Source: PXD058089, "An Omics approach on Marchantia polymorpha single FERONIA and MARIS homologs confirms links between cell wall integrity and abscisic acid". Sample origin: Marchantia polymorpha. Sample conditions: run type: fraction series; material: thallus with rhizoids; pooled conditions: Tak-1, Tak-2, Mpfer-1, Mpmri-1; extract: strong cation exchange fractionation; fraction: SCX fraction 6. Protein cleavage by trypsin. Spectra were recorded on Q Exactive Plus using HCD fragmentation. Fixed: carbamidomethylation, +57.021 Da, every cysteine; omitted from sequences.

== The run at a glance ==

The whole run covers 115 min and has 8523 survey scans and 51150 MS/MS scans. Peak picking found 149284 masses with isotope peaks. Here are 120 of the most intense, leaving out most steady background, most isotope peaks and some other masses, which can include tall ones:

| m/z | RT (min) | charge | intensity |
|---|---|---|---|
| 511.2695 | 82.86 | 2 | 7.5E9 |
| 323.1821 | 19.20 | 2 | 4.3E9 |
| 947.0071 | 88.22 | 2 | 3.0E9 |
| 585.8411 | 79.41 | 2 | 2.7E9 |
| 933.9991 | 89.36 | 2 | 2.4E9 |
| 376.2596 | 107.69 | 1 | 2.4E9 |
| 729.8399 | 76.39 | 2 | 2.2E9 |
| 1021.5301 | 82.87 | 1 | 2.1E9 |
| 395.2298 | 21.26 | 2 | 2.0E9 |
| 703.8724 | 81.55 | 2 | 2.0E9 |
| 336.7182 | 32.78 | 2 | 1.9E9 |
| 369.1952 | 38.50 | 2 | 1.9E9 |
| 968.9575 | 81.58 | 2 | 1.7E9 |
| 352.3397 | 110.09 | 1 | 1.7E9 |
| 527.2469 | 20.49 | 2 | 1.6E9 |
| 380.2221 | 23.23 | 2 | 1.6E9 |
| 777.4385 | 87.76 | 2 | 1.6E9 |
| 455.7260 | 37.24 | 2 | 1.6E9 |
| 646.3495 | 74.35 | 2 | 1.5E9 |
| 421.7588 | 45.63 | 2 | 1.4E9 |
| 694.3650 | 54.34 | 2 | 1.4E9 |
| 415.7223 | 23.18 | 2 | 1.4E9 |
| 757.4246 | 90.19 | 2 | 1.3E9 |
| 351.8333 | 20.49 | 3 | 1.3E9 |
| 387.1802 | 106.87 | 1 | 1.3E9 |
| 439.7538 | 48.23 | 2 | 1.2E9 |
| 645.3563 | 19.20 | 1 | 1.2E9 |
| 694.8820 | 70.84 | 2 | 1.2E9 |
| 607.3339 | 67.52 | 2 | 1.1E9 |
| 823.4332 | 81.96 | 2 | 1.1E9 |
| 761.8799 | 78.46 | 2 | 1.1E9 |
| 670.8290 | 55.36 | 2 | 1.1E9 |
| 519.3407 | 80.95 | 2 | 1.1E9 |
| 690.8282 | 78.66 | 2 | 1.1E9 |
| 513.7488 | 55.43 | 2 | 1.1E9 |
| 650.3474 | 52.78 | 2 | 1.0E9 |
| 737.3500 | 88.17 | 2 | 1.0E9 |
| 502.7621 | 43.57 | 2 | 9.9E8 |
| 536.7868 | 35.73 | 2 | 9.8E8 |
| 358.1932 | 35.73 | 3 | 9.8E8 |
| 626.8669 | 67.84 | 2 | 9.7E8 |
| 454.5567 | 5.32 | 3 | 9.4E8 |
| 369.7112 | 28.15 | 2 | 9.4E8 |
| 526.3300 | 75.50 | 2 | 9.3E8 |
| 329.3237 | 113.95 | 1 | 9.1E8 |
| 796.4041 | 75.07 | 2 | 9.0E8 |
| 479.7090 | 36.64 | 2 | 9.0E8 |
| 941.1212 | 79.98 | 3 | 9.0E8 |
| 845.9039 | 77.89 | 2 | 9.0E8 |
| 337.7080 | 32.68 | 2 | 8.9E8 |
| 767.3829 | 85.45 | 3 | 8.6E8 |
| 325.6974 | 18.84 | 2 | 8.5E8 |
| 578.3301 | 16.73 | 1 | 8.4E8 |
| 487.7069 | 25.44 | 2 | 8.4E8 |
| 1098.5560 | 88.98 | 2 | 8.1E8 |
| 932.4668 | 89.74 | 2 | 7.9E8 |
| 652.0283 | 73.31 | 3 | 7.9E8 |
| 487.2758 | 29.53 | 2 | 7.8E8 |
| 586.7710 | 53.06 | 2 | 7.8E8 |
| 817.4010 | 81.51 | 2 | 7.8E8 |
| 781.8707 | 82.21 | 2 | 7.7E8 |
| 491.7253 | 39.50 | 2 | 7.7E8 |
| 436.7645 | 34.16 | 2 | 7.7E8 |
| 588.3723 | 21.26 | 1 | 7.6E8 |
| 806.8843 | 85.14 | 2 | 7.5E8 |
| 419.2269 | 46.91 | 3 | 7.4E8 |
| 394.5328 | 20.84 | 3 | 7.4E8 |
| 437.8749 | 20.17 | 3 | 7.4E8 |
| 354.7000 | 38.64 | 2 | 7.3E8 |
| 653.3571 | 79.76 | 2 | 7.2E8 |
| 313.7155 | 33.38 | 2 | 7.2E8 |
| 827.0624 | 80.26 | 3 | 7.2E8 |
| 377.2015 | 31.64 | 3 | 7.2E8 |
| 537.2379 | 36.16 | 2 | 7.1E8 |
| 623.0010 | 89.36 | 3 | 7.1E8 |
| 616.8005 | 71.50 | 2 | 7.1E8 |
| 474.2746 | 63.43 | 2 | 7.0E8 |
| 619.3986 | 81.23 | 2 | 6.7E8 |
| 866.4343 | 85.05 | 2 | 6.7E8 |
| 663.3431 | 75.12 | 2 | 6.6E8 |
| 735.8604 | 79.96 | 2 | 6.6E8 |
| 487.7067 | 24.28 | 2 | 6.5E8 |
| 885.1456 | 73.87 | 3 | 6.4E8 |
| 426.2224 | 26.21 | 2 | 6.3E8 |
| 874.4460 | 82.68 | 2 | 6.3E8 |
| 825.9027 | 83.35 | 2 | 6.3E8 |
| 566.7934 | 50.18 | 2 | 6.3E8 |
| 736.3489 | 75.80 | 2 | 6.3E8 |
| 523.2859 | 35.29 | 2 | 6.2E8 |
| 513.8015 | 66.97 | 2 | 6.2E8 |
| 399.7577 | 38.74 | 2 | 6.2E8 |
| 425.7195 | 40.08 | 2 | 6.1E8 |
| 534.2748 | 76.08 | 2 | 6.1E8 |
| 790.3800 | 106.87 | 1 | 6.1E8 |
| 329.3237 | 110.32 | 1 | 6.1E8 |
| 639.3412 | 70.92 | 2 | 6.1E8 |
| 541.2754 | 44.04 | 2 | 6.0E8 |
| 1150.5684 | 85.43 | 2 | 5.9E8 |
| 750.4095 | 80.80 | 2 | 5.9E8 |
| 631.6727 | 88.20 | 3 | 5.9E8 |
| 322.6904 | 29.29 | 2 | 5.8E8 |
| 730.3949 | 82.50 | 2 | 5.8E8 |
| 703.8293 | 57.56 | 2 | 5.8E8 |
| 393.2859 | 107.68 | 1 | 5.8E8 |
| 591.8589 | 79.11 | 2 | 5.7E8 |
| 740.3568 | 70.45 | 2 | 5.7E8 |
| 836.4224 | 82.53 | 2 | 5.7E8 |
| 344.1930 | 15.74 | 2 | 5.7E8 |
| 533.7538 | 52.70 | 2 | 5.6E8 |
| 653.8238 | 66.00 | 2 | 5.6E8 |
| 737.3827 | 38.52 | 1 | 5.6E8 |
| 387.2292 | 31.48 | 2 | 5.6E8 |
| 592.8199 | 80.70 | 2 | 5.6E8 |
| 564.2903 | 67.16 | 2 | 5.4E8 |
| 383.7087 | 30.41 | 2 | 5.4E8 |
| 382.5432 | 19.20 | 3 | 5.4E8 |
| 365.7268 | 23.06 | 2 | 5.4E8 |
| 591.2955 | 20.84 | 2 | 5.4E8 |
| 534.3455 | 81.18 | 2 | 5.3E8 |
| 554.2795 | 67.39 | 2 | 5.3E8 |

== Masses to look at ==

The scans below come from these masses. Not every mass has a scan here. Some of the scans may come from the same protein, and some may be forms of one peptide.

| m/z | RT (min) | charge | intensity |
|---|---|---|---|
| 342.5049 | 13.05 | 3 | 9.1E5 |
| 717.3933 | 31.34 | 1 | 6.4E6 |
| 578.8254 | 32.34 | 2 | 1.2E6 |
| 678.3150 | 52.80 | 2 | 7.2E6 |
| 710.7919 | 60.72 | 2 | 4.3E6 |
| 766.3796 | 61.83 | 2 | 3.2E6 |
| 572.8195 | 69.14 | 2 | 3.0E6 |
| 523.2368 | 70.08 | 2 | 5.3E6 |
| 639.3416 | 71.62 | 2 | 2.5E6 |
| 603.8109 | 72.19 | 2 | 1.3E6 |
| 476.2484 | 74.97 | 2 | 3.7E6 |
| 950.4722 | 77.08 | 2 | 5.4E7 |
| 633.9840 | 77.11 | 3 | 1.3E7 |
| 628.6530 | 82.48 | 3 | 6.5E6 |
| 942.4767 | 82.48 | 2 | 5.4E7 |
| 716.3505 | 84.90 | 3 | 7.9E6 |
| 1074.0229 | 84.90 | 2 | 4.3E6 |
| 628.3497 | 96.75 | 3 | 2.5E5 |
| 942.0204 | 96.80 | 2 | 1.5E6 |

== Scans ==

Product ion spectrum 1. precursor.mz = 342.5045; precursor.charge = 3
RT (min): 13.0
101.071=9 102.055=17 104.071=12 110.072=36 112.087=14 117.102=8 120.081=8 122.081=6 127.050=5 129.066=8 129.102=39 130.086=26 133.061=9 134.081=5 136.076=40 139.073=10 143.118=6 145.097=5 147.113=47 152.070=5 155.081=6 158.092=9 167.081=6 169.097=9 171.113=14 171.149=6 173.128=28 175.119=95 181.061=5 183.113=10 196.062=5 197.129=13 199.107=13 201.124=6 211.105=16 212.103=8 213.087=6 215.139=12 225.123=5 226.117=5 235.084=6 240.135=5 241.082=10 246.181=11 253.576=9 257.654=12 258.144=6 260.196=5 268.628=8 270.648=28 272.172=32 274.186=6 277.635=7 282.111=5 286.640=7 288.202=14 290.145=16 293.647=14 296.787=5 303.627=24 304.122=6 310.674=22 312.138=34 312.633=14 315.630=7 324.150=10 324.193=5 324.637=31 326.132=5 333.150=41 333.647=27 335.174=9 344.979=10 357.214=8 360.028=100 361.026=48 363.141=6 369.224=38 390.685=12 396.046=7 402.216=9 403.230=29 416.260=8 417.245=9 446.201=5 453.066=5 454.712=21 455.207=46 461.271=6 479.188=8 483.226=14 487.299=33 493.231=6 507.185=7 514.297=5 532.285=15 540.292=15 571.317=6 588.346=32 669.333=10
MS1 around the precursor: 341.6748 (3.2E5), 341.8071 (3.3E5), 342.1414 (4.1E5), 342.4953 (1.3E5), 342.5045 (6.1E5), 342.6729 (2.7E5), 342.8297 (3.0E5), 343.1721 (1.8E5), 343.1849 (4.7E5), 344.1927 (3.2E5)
Sequence: VQEEHLDR (0.95)
From: DNL-type domain-containing protein (AXG93_961s1110, A0A176VRV1)
Annotated peaks: {"175.119": "y1+", "455.207": "y7-NH3++", "110.072": "H immonium", "312.138": "b5++", "403.230": "y3+", "270.648": "y4++", "303.627": "b5-NH3++", "454.712": "y7-H2O++", "102.055": "E immonium", "211.105": "b2-NH3+", "290.145": "y2+", "540.292": "y4+", "112.087": "R-NH3 immonium", "390.685": "y6-H2O++", "669.333": "y5+", "335.174": "y5++", "101.071": "Q immonium", "158.092": "y1-NH3+"}

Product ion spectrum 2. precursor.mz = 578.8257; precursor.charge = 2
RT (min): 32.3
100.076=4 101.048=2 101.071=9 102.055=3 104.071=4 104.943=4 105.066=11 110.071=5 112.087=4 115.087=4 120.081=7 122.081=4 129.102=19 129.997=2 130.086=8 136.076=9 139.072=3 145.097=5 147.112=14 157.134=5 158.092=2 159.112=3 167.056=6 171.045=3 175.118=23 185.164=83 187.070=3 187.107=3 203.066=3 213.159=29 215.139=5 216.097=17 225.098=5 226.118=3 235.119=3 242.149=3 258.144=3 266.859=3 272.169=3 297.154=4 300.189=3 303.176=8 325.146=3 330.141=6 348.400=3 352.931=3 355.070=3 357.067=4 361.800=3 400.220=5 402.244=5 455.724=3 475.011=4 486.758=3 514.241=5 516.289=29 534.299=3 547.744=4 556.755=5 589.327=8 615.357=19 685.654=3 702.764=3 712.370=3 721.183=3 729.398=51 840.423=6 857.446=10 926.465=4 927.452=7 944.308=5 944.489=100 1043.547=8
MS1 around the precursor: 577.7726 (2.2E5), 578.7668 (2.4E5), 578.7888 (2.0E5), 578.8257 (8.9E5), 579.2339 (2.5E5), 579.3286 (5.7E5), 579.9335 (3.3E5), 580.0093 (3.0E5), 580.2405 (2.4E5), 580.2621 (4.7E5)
Sequence: LVSQNVNVQR (0.99)
From: Glycosylphosphatidylinositol anchor attachment 1 protein (AXG93_2210s1020, A0A176VWM4)
Annotated peaks: {"944.489": "y8+", "185.164": "a2+", "729.398": "y6+", "213.159": "b2+", "516.289": "y4+", "175.118": "y1+", "615.357": "y5+", "216.097": "SQ internal", "857.446": "y7+", "101.071": "Q immonium", "303.176": "y2+", "1043.547": "y9+", "927.452": "y8-NH3+", "330.141": "SQN internal", "840.423": "y7-NH3+", "402.244": "y3+", "112.087": "R-NH3 immonium", "187.107": "VS internal", "712.370": "y6-NH3+", "300.189": "b3+", "159.112": "VS-CO internal", "158.092": "y1-NH3+"}

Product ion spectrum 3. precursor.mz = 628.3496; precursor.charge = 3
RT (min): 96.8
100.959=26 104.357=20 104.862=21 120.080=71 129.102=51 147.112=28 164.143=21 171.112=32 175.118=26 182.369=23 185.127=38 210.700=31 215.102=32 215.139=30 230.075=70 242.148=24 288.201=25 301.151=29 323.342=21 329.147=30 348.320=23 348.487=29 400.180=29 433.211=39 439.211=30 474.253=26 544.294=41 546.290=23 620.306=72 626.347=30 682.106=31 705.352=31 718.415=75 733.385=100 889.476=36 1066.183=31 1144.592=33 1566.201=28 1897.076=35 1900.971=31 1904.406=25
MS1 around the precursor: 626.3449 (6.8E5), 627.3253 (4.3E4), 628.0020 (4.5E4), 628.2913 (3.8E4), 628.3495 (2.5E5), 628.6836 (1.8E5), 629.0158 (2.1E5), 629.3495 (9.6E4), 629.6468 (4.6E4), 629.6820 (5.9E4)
Sequence: DGGVALLLGPTGVIGDGMLK (0.99)
From: Nuclear pore protein (AXG93_4360s1360, A0A176W2U5)
Annotated peaks: {"733.385": "y7+", "620.306": "y6+", "230.075": "b3+", "129.102": "y1-H2O+", "544.294": "y11++", "889.476": "y9+", "1144.592": "y12+", "329.147": "b4+", "626.347": "b7+", "400.180": "b5+", "301.151": "a4+", "147.112": "y1+"}

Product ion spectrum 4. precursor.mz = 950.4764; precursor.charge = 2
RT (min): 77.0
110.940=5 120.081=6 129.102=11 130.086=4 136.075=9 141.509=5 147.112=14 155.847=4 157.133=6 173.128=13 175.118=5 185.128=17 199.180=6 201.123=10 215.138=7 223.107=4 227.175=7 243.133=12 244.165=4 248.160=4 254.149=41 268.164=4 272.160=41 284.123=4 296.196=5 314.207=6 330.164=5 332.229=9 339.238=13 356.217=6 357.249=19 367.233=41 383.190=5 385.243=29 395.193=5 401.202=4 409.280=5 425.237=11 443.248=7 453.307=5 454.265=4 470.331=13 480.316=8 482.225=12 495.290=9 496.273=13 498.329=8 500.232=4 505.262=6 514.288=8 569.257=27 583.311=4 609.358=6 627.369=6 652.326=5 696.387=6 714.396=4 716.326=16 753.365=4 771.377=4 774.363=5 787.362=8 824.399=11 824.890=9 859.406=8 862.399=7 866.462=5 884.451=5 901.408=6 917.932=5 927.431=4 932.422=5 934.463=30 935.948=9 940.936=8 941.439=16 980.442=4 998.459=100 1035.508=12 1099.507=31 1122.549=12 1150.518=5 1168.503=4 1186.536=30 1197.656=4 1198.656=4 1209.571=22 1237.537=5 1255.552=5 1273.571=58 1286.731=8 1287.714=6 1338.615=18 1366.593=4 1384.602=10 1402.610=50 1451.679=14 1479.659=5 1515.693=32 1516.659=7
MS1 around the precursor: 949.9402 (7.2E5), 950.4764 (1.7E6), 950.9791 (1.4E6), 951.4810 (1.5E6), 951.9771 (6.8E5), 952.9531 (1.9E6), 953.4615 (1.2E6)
Sequence: LASILESSTPNAFSSM[Oxidation]TK (0.99)
From: Pyruvate kinase (Mp_7g03280, A0AAF6BVN9)
Annotated peaks: {"998.459": "y9+", "1273.571": "y12+", "1402.610": "y13+", "367.233": "b4-H2O+", "254.149": "b3-H2O+", "272.160": "b3+", "1515.693": "y14+", "1099.507": "y10+", "1186.536": "y11+", "934.463": "y9-CH4SO+", "385.243": "b4+", "569.257": "y5+", "1209.571": "y12-CH4SO+", "357.249": "a4+", "1338.615": "y13-CH4SO+", "185.128": "b2+", "716.326": "y6+", "147.112": "y1+", "173.128": "SI-CO internal", "470.331": "a5+", "1035.508": "y10-CH4SO+", "482.225": "y4+", "243.133": "LE internal", "129.102": "y1-H2O+", "201.123": "SI internal", "1384.602": "y13-H2O+", "480.316": "b5-H2O+", "787.362": "y7+", "498.329": "b5+", "227.175": "IL internal", "443.248": "SILE internal", "215.138": "LE-CO internal", "157.133": "a2+", "696.387": "b7-H2O+", "199.180": "IL-CO internal", "120.081": "F immonium", "314.207": "SIL internal", "627.369": "b6+", "505.262": "y5-CH4SO+", "356.217": "ILE internal", "609.358": "b6-H2O+", "901.408": "y8+", "330.164": "LES internal", "296.196": "SIL-H2O internal", "395.193": "y3+", "652.326": "y6-CH4SO+", "1255.552": "y12-H2O+", "980.442": "y9-H2O+", "130.086": "y1-NH3+", "244.165": "a3+", "248.160": "y2+", "714.396": "b7+"}

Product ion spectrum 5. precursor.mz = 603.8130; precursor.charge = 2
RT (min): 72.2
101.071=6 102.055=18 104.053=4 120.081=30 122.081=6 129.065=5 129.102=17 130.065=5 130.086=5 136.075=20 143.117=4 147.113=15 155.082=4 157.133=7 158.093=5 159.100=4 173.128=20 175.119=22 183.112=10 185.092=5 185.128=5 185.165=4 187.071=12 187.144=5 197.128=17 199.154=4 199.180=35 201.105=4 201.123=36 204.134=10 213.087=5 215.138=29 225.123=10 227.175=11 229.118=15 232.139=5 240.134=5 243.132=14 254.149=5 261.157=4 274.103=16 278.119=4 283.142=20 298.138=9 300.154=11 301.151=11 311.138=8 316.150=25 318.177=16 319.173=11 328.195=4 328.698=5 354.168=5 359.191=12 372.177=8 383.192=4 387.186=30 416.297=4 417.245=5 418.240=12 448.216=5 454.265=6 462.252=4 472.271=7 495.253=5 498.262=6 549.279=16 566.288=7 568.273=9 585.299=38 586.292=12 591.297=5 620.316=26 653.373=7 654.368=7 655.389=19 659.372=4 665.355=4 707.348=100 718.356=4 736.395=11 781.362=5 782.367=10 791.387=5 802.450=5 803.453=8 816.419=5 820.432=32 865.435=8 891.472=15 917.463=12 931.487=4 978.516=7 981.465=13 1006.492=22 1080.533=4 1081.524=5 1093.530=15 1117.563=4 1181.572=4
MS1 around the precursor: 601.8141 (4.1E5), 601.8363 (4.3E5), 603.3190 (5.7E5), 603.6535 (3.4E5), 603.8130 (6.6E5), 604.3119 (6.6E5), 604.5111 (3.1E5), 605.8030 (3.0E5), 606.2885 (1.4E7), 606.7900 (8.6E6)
Sequence: LSDAISAMVSGR (0.99)
From: Nuclear pore protein (AXG93_4360s1360, A0A176W2U5)
Annotated peaks: {"707.348": "y7+", "201.123": "b2+", "820.432": "y8+", "387.186": "b4+", "620.316": "y6+", "316.150": "b3+", "175.119": "y1+", "1006.492": "y10+", "173.128": "a2+", "274.103": "SDA internal", "549.279": "y5+", "891.472": "y9+", "1093.530": "y11+", "359.191": "a4+", "418.240": "y4+", "319.173": "y3+", "300.154": "DAI internal", "183.112": "b2-H2O+", "298.138": "b3-H2O+", "232.139": "y2+", "158.093": "y1-NH3+", "104.053": "M immonium"}
Likely also present: IIEGLTTVTDM[Oxidation]SDKLR, 3+, precursor 603.32. Ions: b2+ 227.175, y3+ 416.297, y8+ 981.465, y9+ 1080.533, y10+ 1181.572

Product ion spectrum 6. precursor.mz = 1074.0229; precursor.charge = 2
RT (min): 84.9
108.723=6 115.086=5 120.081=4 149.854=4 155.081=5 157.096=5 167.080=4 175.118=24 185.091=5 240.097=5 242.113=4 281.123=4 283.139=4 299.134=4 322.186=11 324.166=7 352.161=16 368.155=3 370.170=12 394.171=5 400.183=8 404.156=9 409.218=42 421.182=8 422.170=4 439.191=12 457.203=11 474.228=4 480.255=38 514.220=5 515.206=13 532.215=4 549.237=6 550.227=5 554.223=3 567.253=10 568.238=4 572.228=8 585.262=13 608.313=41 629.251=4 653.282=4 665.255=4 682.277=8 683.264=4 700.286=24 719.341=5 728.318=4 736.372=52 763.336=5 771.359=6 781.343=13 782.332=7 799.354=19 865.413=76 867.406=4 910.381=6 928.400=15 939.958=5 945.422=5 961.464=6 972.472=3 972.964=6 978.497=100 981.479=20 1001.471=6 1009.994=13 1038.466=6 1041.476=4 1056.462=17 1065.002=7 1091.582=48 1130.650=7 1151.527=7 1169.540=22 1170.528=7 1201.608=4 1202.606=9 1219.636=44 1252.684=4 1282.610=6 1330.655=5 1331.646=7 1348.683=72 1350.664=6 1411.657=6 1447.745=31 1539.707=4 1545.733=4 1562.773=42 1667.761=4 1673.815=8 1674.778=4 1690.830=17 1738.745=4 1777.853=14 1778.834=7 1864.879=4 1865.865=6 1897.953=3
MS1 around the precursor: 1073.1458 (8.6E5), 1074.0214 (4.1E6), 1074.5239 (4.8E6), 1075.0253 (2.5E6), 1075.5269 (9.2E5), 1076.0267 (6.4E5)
Sequence: AGGPSSQDVEQILEQQASFR (0.99)
From: Nuclear pore protein (AXG93_4360s1360, A0A176W2U5)
Annotated peaks: {"978.497": "y8+", "865.413": "y7+", "1348.683": "y11+", "736.372": "y6+", "1091.582": "y9+", "1219.636": "y10+", "409.218": "y3+", "1562.773": "y13+", "608.313": "y5+", "480.255": "y4+", "1447.745": "y12+", "700.286": "b8+", "175.118": "y1+", "1169.540": "b12+", "981.479": "y17++", "799.354": "b9+", "1690.830": "y14+", "1056.462": "b11+", "352.161": "b5-H2O+", "928.400": "b10+", "1777.853": "y15+", "585.262": "b7+", "781.343": "b9-H2O+", "515.206": "PSSQD internal", "1009.994": "y18++", "439.191": "b6-H2O+", "370.170": "b5+", "457.203": "b6+", "322.186": "y2+", "567.253": "b7-H2O+", "1202.606": "y10-NH3+", "400.183": "PSSQ internal", "1673.815": "y14-NH3+", "682.277": "b8-H2O+", "1331.646": "y11-NH3+", "1065.002": "precursor-H2O++", "1151.527": "b12-H2O+", "782.332": "b9-NH3+", "910.381": "b10-H2O+", "961.464": "y8-NH3+", "1411.657": "b14+", "972.964": "y17-NH3++", "1282.610": "b13+", "771.359": "a9+", "1001.471": "y18-NH3++", "1330.655": "y11-H2O+", "185.091": "PS internal", "157.096": "PS-CO internal", "719.341": "y6-NH3+", "155.081": "GP internal", "167.080": "PS-H2O internal", "283.139": "b4+", "299.134": "GGPS internal", "568.238": "b7-NH3+", "683.264": "b8-NH3+", "1539.707": "b15+", "1864.879": "y16+", "242.113": "GPS internal", "120.081": "F immonium", "1545.733": "y13-NH3+", "972.472": "y17-H2O++"}

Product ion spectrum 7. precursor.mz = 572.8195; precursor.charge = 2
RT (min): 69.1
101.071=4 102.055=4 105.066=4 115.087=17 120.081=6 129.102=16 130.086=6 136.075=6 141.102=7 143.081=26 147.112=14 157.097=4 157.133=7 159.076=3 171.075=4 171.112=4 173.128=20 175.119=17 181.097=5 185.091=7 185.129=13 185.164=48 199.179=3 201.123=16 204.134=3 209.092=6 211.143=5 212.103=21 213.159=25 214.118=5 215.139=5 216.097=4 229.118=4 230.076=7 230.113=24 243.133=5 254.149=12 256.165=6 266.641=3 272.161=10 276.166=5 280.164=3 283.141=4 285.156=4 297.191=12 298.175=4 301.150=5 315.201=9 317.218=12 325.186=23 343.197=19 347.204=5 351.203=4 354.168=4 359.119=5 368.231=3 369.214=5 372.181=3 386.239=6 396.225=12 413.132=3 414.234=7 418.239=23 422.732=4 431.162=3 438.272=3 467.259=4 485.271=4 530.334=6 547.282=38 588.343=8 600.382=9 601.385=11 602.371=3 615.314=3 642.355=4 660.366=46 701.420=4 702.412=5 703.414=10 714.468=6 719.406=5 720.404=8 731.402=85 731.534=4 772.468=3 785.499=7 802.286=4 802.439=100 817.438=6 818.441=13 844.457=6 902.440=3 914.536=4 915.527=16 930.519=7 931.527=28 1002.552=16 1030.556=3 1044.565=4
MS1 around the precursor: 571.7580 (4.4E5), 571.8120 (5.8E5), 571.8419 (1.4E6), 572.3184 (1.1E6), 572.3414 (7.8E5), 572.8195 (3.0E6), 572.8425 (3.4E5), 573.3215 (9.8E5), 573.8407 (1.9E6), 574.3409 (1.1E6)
Sequence: AASLAALEAATR (0.99)
From: DUF7792 domain-containing protein (AXG93_812s1000, A0A176VZH1)
Annotated peaks: {"802.439": "y8+", "731.402": "y7+", "660.366": "y6+", "547.282": "y5+", "143.081": "b2+", "230.113": "b3+", "325.186": "b4-H2O+", "418.239": "y4+", "212.103": "b3-H2O+", "173.128": "SL-CO internal", "343.197": "b4+", "115.087": "a2+", "175.119": "y1+", "915.527": "y9+", "1002.552": "y10+", "201.123": "SL internal", "185.129": "LA internal", "396.225": "b5-H2O+", "254.149": "ASL-H2O internal", "272.161": "ASL internal", "315.201": "a4+", "157.133": "LA-CO internal", "414.234": "b5+", "256.165": "LAA internal", "386.239": "a5+", "347.204": "y3+", "215.139": "LE-CO internal", "243.133": "LE internal", "276.166": "y2+", "642.355": "y6-H2O+", "102.055": "E immonium", "485.271": "b6+", "467.259": "b6-H2O+", "159.076": "AS internal"}

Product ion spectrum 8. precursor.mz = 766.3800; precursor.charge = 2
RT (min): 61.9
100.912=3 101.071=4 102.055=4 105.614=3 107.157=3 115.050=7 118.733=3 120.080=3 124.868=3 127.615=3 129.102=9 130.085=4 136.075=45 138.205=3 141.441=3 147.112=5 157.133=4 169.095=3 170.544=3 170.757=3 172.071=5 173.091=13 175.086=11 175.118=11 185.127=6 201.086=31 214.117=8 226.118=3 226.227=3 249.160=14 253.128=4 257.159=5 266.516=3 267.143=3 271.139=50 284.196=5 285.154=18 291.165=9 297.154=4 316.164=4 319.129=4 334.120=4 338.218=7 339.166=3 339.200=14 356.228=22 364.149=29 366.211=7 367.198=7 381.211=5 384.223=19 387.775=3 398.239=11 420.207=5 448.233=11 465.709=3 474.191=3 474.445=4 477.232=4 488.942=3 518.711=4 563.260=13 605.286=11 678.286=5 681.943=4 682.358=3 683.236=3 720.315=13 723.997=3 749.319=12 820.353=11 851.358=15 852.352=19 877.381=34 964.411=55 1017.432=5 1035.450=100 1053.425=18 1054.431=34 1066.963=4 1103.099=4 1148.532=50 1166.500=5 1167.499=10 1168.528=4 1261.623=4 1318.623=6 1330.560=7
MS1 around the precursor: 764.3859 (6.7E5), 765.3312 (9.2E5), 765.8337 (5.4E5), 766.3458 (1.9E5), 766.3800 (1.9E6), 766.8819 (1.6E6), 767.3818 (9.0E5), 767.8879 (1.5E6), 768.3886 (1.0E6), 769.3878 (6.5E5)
Sequence: VNGLIASGAADDCIR (0.99)
From: Probable cytosolic iron-sulfur protein assembly protein CIAO1 homolog (Mp_1g19480, A0AAF6ARW9)
Annotated peaks: {"1035.450": "y10+", "964.411": "y9+", "271.139": "b3+", "1148.532": "y11+", "877.381": "y8+", "356.228": "a4+", "384.223": "b4+", "285.154": "NGL internal", "563.260": "y4+", "749.319": "y6+", "398.239": "NGLI internal", "820.353": "y7+", "175.118": "y1+", "448.233": "y3+", "214.117": "b2+", "366.211": "b4-H2O+", "367.198": "b4-NH3+", "185.127": "IA internal", "1318.623": "y13+", "1017.432": "y10-H2O+", "678.286": "y5+", "284.196": "GLI internal", "172.071": "NG internal", "157.133": "IA-CO internal", "1261.623": "y12+", "253.128": "b3-H2O+", "474.191": "y9-NH3++"}
Likely also present: AEYIWM[Oxidation]DGQEGSK, 2+, precursor 765.33. Ions: y1+ 147.112, b2+ 201.086, y3+ 291.165, b3+ 364.149, y4+ 420.207, b4+ 477.232, y6+ 605.286, y7+ 720.315, y9+ 1053.425

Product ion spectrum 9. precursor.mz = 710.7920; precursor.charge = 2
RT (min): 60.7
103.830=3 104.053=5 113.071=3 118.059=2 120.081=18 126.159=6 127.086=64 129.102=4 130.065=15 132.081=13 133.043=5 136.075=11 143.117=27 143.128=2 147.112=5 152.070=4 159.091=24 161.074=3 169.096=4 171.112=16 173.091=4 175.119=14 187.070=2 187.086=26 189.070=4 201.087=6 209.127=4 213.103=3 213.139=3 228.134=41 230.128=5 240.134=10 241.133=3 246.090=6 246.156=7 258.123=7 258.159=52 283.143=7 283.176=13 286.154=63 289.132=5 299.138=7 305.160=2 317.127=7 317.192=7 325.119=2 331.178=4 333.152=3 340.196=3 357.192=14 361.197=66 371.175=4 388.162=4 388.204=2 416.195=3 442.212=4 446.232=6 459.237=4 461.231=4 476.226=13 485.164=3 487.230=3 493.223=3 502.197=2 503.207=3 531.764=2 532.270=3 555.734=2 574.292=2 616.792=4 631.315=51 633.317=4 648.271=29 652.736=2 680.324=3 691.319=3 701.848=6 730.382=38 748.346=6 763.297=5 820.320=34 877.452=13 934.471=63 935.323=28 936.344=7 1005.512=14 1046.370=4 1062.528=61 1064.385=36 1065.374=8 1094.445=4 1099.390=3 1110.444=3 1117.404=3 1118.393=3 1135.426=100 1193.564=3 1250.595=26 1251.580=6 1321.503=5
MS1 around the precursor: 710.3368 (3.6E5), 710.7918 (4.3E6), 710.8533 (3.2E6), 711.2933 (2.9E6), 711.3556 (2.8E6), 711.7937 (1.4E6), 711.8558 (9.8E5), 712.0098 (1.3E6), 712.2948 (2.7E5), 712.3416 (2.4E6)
Sequence: VWAEDGDGDDWR (0.99)
From: Probable cytosolic iron-sulfur protein assembly protein CIAO1 homolog (Mp_1g19480, A0AAF6ARW9)
Annotated peaks: {"1135.426": "y10+", "361.197": "y2+", "286.154": "b2+", "258.159": "a2+", "1064.385": "y9+", "820.320": "y7+", "648.271": "y5+", "159.091": "W immonium", "175.119": "y1+", "357.192": "b3+", "476.226": "y3+", "1321.503": "y11+", "763.297": "y6+", "1046.370": "y9-H2O+", "1118.393": "y10-NH3+", "652.736": "y11-NH3++"}

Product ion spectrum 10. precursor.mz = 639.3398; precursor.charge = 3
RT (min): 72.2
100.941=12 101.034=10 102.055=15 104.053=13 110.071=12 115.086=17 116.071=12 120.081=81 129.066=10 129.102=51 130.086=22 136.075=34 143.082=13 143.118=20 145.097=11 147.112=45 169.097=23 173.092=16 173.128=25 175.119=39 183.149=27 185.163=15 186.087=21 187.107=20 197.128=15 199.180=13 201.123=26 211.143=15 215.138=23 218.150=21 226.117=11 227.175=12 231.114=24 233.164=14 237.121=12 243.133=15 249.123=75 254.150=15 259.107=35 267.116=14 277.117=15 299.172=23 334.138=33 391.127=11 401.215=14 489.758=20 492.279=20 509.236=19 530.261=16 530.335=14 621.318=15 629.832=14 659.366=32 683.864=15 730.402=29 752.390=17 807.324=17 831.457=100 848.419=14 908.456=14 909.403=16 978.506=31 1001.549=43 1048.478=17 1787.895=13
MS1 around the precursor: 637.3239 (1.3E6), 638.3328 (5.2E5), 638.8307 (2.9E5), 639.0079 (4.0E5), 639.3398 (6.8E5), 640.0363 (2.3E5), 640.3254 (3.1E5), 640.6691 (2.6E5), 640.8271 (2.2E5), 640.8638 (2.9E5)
Sequence: not identified

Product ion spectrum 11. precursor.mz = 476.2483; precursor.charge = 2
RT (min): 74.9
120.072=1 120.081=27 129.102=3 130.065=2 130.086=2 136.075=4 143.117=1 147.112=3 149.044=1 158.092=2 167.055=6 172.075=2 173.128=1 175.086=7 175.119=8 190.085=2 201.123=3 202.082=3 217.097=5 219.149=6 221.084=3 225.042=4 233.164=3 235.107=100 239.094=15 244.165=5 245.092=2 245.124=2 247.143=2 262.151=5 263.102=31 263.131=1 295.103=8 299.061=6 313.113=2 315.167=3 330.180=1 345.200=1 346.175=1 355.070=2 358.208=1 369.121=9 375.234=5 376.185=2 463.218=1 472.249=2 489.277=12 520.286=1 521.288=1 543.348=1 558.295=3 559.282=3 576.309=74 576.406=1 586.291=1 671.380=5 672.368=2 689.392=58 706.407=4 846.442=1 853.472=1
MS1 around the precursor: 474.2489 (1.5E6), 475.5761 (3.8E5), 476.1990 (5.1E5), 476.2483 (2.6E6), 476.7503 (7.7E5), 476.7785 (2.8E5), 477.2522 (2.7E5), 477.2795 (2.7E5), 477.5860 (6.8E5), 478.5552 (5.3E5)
Sequence: DFLSNLSR (0.99)
From: Nuclear pore protein (AXG93_4360s1360, A0A176W2U5)
Annotated peaks: {"235.107": "a2+", "576.309": "y5+", "689.392": "y6+", "263.102": "b2+", "120.081": "F immonium", "489.277": "y4+", "175.119": "y1+", "262.151": "y2+", "375.234": "y3+", "671.380": "y6-H2O+", "201.123": "LS internal", "315.167": "LSN internal", "202.082": "SN internal", "558.295": "y5-H2O+", "559.282": "y5-NH3+", "472.249": "y4-NH3+", "245.124": "y2-NH3+", "245.092": "b2-H2O+", "672.368": "y6-NH3+", "158.092": "y1-NH3+", "376.185": "b3+", "173.128": "LS-CO internal", "358.208": "y3-NH3+", "345.200": "y6++", "463.218": "b4+"}

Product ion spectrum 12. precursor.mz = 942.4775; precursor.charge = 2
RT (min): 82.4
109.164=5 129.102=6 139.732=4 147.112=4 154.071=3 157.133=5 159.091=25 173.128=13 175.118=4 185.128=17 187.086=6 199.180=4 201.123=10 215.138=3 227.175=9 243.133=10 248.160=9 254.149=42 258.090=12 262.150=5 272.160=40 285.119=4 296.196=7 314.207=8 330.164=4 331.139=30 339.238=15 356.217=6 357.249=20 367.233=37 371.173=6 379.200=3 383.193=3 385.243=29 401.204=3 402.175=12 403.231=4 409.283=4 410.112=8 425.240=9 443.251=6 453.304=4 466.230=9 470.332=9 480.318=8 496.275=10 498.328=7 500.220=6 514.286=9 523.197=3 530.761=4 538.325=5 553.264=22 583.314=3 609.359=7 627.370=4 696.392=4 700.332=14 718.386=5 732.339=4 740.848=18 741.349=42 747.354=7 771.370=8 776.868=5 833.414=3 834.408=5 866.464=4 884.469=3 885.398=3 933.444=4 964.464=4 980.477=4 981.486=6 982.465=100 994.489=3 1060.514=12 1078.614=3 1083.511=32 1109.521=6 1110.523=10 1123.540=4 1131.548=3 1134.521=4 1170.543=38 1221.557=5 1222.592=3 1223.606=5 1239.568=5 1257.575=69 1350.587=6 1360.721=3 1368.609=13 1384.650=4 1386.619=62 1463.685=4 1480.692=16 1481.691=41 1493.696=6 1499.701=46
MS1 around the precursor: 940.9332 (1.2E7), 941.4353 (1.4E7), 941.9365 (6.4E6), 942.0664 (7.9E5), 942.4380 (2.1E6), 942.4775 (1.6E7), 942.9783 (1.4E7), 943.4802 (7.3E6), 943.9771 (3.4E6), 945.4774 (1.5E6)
Against scan 4, this peptide measures about 16.00 Da lighter. Shared peaks include that scan's b2+, b3+, b4+, b5+, b6+, y1+ and y2+. Shifted by that mass: scan 4's y3+ to 379.200, y4+ to 466.230, y5+ to 553.264, y6+ to 700.332, y7+ to 771.370.
Sequence: LASILESSTPNAFSSMTK (0.99)
From: Pyruvate kinase (Mp_7g03280, A0AAF6BVN9)
Annotated peaks: {"982.465": "y9+", "1257.575": "y12+", "1386.619": "y13+", "1499.701": "y14+", "254.149": "b3-H2O+", "741.349": "y14-H2O++", "1481.691": "y14-H2O+", "272.160": "b3+", "1170.543": "y11+", "367.233": "b4-H2O+", "1083.511": "y10+", "385.243": "b4+", "553.264": "y5+", "357.249": "a4+", "185.128": "b2+", "700.332": "y6+", "173.128": "SI-CO internal", "1368.609": "y13-H2O+", "201.123": "SI internal", "243.133": "LE internal", "470.332": "a5+", "248.160": "y2+", "227.175": "IL internal", "466.230": "y4+", "314.207": "SIL internal", "771.370": "y7+", "480.318": "b5-H2O+", "498.328": "b5+", "296.196": "SIL-H2O internal", "609.359": "b6-H2O+", "356.217": "ILE internal", "129.102": "y1-H2O+", "443.251": "SILE internal", "1239.568": "y12-H2O+", "157.133": "a2+", "627.370": "b6+", "199.180": "IL-CO internal", "696.392": "b7-H2O+", "147.112": "y1+", "330.164": "LES internal", "215.138": "LE-CO internal", "884.469": "b9-H2O+", "379.200": "y3+"}
Likely also present: SGWAPCIEFDTQGAVSR, 2+, precursor 940.93. Ions: y1+ 175.118, y2+ 262.150, b3+ 331.139, b4+ 402.175, y7+ 718.386, y8+ 833.414, y9+ 980.477, y10+ 1109.521

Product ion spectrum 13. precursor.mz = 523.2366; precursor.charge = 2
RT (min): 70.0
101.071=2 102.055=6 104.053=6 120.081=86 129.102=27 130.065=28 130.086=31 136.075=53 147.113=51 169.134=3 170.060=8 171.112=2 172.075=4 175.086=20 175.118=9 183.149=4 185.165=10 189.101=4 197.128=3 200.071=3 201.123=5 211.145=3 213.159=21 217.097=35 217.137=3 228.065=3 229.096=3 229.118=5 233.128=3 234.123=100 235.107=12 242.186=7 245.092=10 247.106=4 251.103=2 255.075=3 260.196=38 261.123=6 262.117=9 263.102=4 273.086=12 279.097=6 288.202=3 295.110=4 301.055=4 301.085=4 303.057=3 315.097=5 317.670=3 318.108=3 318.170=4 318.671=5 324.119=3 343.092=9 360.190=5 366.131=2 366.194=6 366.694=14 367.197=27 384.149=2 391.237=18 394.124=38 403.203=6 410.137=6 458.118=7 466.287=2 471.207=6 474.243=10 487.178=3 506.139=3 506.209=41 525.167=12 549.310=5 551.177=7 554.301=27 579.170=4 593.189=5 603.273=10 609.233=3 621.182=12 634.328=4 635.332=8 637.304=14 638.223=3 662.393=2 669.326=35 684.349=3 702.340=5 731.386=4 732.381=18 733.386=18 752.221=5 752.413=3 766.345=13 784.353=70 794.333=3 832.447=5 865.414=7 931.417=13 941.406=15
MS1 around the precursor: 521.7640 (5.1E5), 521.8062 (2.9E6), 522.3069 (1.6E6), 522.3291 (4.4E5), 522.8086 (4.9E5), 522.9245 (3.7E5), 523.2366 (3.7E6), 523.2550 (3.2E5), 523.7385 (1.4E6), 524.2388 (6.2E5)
Sequence: NFDDYMLK (0.99)
From: Nuclear pore protein (AXG93_4360s1360, A0A176W2U5)
Annotated peaks: {"234.123": "a2+", "120.081": "F immonium", "784.353": "y6+", "136.075": "Y immonium", "147.113": "y1+", "394.124": "DDY internal", "260.196": "y2+", "669.326": "y5+", "130.086": "y1-NH3+", "554.301": "y4+", "129.102": "y1-H2O+", "391.237": "y3+", "766.345": "y6-H2O+", "931.417": "y7+", "525.167": "DDYM internal", "235.107": "FD-CO internal", "245.092": "b2-NH3+", "262.117": "b2+", "242.186": "y2-H2O+", "279.097": "DY internal", "104.053": "M immonium", "410.137": "DYM internal", "295.110": "YM internal", "263.102": "FD internal", "251.103": "DY-CO internal"}

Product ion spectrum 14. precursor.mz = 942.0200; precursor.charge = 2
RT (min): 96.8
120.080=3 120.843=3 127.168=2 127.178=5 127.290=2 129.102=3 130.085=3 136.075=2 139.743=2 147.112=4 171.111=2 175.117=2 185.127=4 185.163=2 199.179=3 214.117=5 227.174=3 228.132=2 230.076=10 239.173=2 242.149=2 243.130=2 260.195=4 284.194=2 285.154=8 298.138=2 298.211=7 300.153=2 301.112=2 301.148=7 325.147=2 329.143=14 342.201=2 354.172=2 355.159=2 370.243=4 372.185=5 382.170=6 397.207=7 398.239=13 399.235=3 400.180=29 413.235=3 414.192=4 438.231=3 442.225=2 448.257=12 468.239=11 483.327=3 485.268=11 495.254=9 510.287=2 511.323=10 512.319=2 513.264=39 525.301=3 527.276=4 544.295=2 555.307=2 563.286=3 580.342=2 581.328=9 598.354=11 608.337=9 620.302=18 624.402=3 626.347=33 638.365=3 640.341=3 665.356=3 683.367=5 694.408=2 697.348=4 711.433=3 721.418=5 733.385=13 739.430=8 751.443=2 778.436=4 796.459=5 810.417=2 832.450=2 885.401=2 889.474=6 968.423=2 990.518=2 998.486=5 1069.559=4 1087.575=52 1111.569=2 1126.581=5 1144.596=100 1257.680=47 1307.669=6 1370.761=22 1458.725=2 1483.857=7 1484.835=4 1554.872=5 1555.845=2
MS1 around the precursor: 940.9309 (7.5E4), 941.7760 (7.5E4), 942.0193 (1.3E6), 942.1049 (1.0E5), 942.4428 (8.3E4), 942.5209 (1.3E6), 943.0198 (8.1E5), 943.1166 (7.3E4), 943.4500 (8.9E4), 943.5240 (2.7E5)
Same neutral mass as scan 3, at another charge and at about the same time. Shared peaks include scan 3's b5+, b7+, y1+, y6+, y7+, y9+, y11++ and y12+.
Sequence: DGGVALLLGPTGVIGDGMLK (0.99)
From: Nuclear pore protein (AXG93_4360s1360, A0A176W2U5)
Annotated peaks: {"1144.596": "y12+", "1087.575": "y11+", "1257.680": "y13+", "513.264": "b6+", "626.347": "b7+", "400.180": "b5+", "1370.761": "y14+", "620.302": "y6+", "329.143": "b4+", "733.385": "y7+", "448.257": "y4+", "598.354": "a7+", "485.268": "a6+", "230.076": "b3+", "608.337": "b7-H2O+", "495.254": "b6-H2O+", "285.154": "GGVA internal", "739.430": "b8+", "1483.857": "y15+", "298.211": "ALL internal", "301.148": "a4+", "382.170": "b5-H2O+", "889.474": "y9+", "796.459": "b9+", "1554.872": "y16+", "721.418": "b8-H2O+", "372.185": "a5+", "214.117": "GGV internal", "1126.581": "y12-H2O+", "185.127": "AL internal", "778.436": "b9-H2O+", "147.112": "y1+", "260.195": "y2+", "1069.559": "y11-H2O+", "129.102": "y1-H2O+", "563.286": "y5+", "130.085": "y1-NH3+", "711.433": "a8+", "525.301": "PTGVIG internal", "227.174": "LL internal", "199.179": "LL-CO internal", "990.518": "y10+", "832.450": "y8+", "171.111": "VA internal", "228.132": "GVA internal", "284.194": "VAL internal", "544.295": "y11++"}

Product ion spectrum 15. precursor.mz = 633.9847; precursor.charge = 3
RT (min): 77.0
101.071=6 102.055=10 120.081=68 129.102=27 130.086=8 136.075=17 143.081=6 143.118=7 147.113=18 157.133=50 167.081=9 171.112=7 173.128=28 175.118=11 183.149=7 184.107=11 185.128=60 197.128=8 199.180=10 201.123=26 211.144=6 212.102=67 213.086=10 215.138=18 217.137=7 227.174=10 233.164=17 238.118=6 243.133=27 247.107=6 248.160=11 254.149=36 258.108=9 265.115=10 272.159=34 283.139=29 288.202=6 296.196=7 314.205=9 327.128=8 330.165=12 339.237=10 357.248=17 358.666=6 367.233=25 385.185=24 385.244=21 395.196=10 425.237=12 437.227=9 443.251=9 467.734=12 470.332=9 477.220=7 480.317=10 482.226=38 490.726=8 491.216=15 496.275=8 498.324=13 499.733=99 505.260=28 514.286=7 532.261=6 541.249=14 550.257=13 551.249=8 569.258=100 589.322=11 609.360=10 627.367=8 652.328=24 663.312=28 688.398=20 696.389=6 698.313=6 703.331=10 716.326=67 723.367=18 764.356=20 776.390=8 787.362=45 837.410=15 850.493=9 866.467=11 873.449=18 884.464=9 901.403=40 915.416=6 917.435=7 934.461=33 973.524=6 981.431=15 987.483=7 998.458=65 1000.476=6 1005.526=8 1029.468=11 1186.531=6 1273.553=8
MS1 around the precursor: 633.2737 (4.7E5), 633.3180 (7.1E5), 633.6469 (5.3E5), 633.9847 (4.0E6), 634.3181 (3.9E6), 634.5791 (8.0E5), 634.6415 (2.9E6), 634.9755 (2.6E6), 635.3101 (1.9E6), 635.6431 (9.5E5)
The same neutral mass as scan 4, at another charge and at about the same time. The peaks in common include scan 4's y3+, y4+, y5+, y6+, y7+, y8+, y9+ and y11+.
Sequence: LASILESSTPNAFSSM[Oxidation]TK (0.99)
From: Pyruvate kinase (Mp_7g03280, A0AAF6BVN9)
Annotated peaks: {"569.258": "y5+", "499.733": "y9++", "120.081": "F immonium", "212.102": "PN internal", "716.326": "y6+", "998.458": "y9+", "185.128": "b2+", "157.133": "a2+", "787.362": "y7+", "901.403": "y8+", "482.226": "y4+", "254.149": "b3-H2O+", "272.159": "b3+", "934.461": "y9-CH4SO+", "283.139": "PNA internal", "505.260": "y5-CH4SO+", "173.128": "SI-CO internal", "243.133": "LE internal", "129.102": "y1-H2O+", "201.123": "SI internal", "367.233": "b4-H2O+", "652.328": "y6-CH4SO+", "385.244": "b4+", "215.138": "LE-CO internal", "147.113": "y1+", "723.367": "y7-CH4SO+", "357.248": "a4+", "981.431": "y9-NH3+", "491.216": "y9-NH3++", "837.410": "y8-CH4SO+", "541.249": "y10-H2O++", "550.257": "y10++", "498.324": "b5+", "467.734": "y9-CH4SO++", "330.165": "LES internal", "248.160": "y2+", "184.107": "PN-CO internal", "227.174": "IL internal", "609.360": "b6-H2O+", "395.196": "y3+", "480.317": "b5-H2O+", "199.180": "IL-CO internal", "102.055": "E immonium", "443.251": "SILE internal", "884.464": "b9-H2O+", "314.205": "SIL internal", "470.332": "a5+", "627.367": "b6+", "130.086": "y1-NH3+", "490.726": "y9-H2O++", "551.249": "y5-H2O+", "296.196": "SIL-H2O internal", "696.389": "b7-H2O+", "358.666": "y6++", "1186.531": "y11+", "698.313": "y6-H2O+"}
Likely also present: KTMEVNPDNPIMDELR, 3+, precursor 634.64. Ions: y1+ 175.118, y2+ 288.202, y5+ 663.312, y6+ 776.390, y7+ 873.449, b8+ 915.416, y8+ 987.483, b9+ 1029.468

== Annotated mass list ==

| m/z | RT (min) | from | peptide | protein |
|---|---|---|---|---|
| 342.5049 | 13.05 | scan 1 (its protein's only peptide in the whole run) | VQEEHLDR | DNL-type domain-containing protein (A0A176VRV1) (rests on one peptide) |
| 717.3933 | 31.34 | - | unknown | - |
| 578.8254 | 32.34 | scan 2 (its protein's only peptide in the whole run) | LVSQNVNVQR | Glycosylphosphatidylinositol anchor attachment 1 protein (A0A176VWM4) (rests on one peptide) |
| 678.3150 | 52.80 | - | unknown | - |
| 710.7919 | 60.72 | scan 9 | VWAEDGDGDDWR | Probable cytosolic iron-sulfur protein assembly protein CIAO1 homolog (A0AAF6ARW9) |
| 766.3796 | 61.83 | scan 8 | VNGLIASGAADDCIR | Probable cytosolic iron-sulfur protein assembly protein CIAO1 homolog (A0AAF6ARW9) |
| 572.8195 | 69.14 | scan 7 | AASLAALEAATR | DUF7792 domain-containing protein (A0A176VZH1) |
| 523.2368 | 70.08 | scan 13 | NFDDYMLK | Nuclear pore protein (A0A176W2U5) |
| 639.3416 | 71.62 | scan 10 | unknown | - |
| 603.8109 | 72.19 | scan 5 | LSDAISAMVSGR | Nuclear pore protein (A0A176W2U5) |
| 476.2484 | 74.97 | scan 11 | DFLSNLSR | Nuclear pore protein (A0A176W2U5) |
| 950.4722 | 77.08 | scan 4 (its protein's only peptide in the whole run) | LASILESSTPNAFSSM[Oxidation]TK | Pyruvate kinase (A0AAF6BVN9) (rests on one peptide) |
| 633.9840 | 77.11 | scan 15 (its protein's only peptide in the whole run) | LASILESSTPNAFSSM[Oxidation]TK | Pyruvate kinase (A0AAF6BVN9) (rests on one peptide) |
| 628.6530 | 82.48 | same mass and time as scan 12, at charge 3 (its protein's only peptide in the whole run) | LASILESSTPNAFSSMTK | Pyruvate kinase (A0AAF6BVN9) (rests on one peptide) |
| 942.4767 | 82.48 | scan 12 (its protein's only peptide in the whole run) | LASILESSTPNAFSSMTK | Pyruvate kinase (A0AAF6BVN9) (rests on one peptide) |
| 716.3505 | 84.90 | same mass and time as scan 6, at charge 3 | AGGPSSQDVEQILEQQASFR | Nuclear pore protein (A0A176W2U5) |
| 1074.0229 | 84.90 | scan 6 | AGGPSSQDVEQILEQQASFR | Nuclear pore protein (A0A176W2U5) |
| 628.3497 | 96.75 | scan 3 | DGGVALLLGPTGVIGDGMLK | Nuclear pore protein (A0A176W2U5) |
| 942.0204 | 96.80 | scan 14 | DGGVALLLGPTGVIGDGMLK | Nuclear pore protein (A0A176W2U5) |

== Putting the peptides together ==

- Scans 3, 5, 6, 11, 13 and 14: 5 peptides of Nuclear pore protein (AXG93_4360s1360, A0A176W2U5). These scans cover residues 127-134, 146-153, 632-651, 701-712 and 735-754 of its 897 residues.
- Scans 8 and 9: 2 peptides of Probable cytosolic iron-sulfur protein assembly protein CIAO1 homolog (Mp_1g19480, A0AAF6ARW9). These scans cover residues 219-230 and 309-323 of its 390 residues.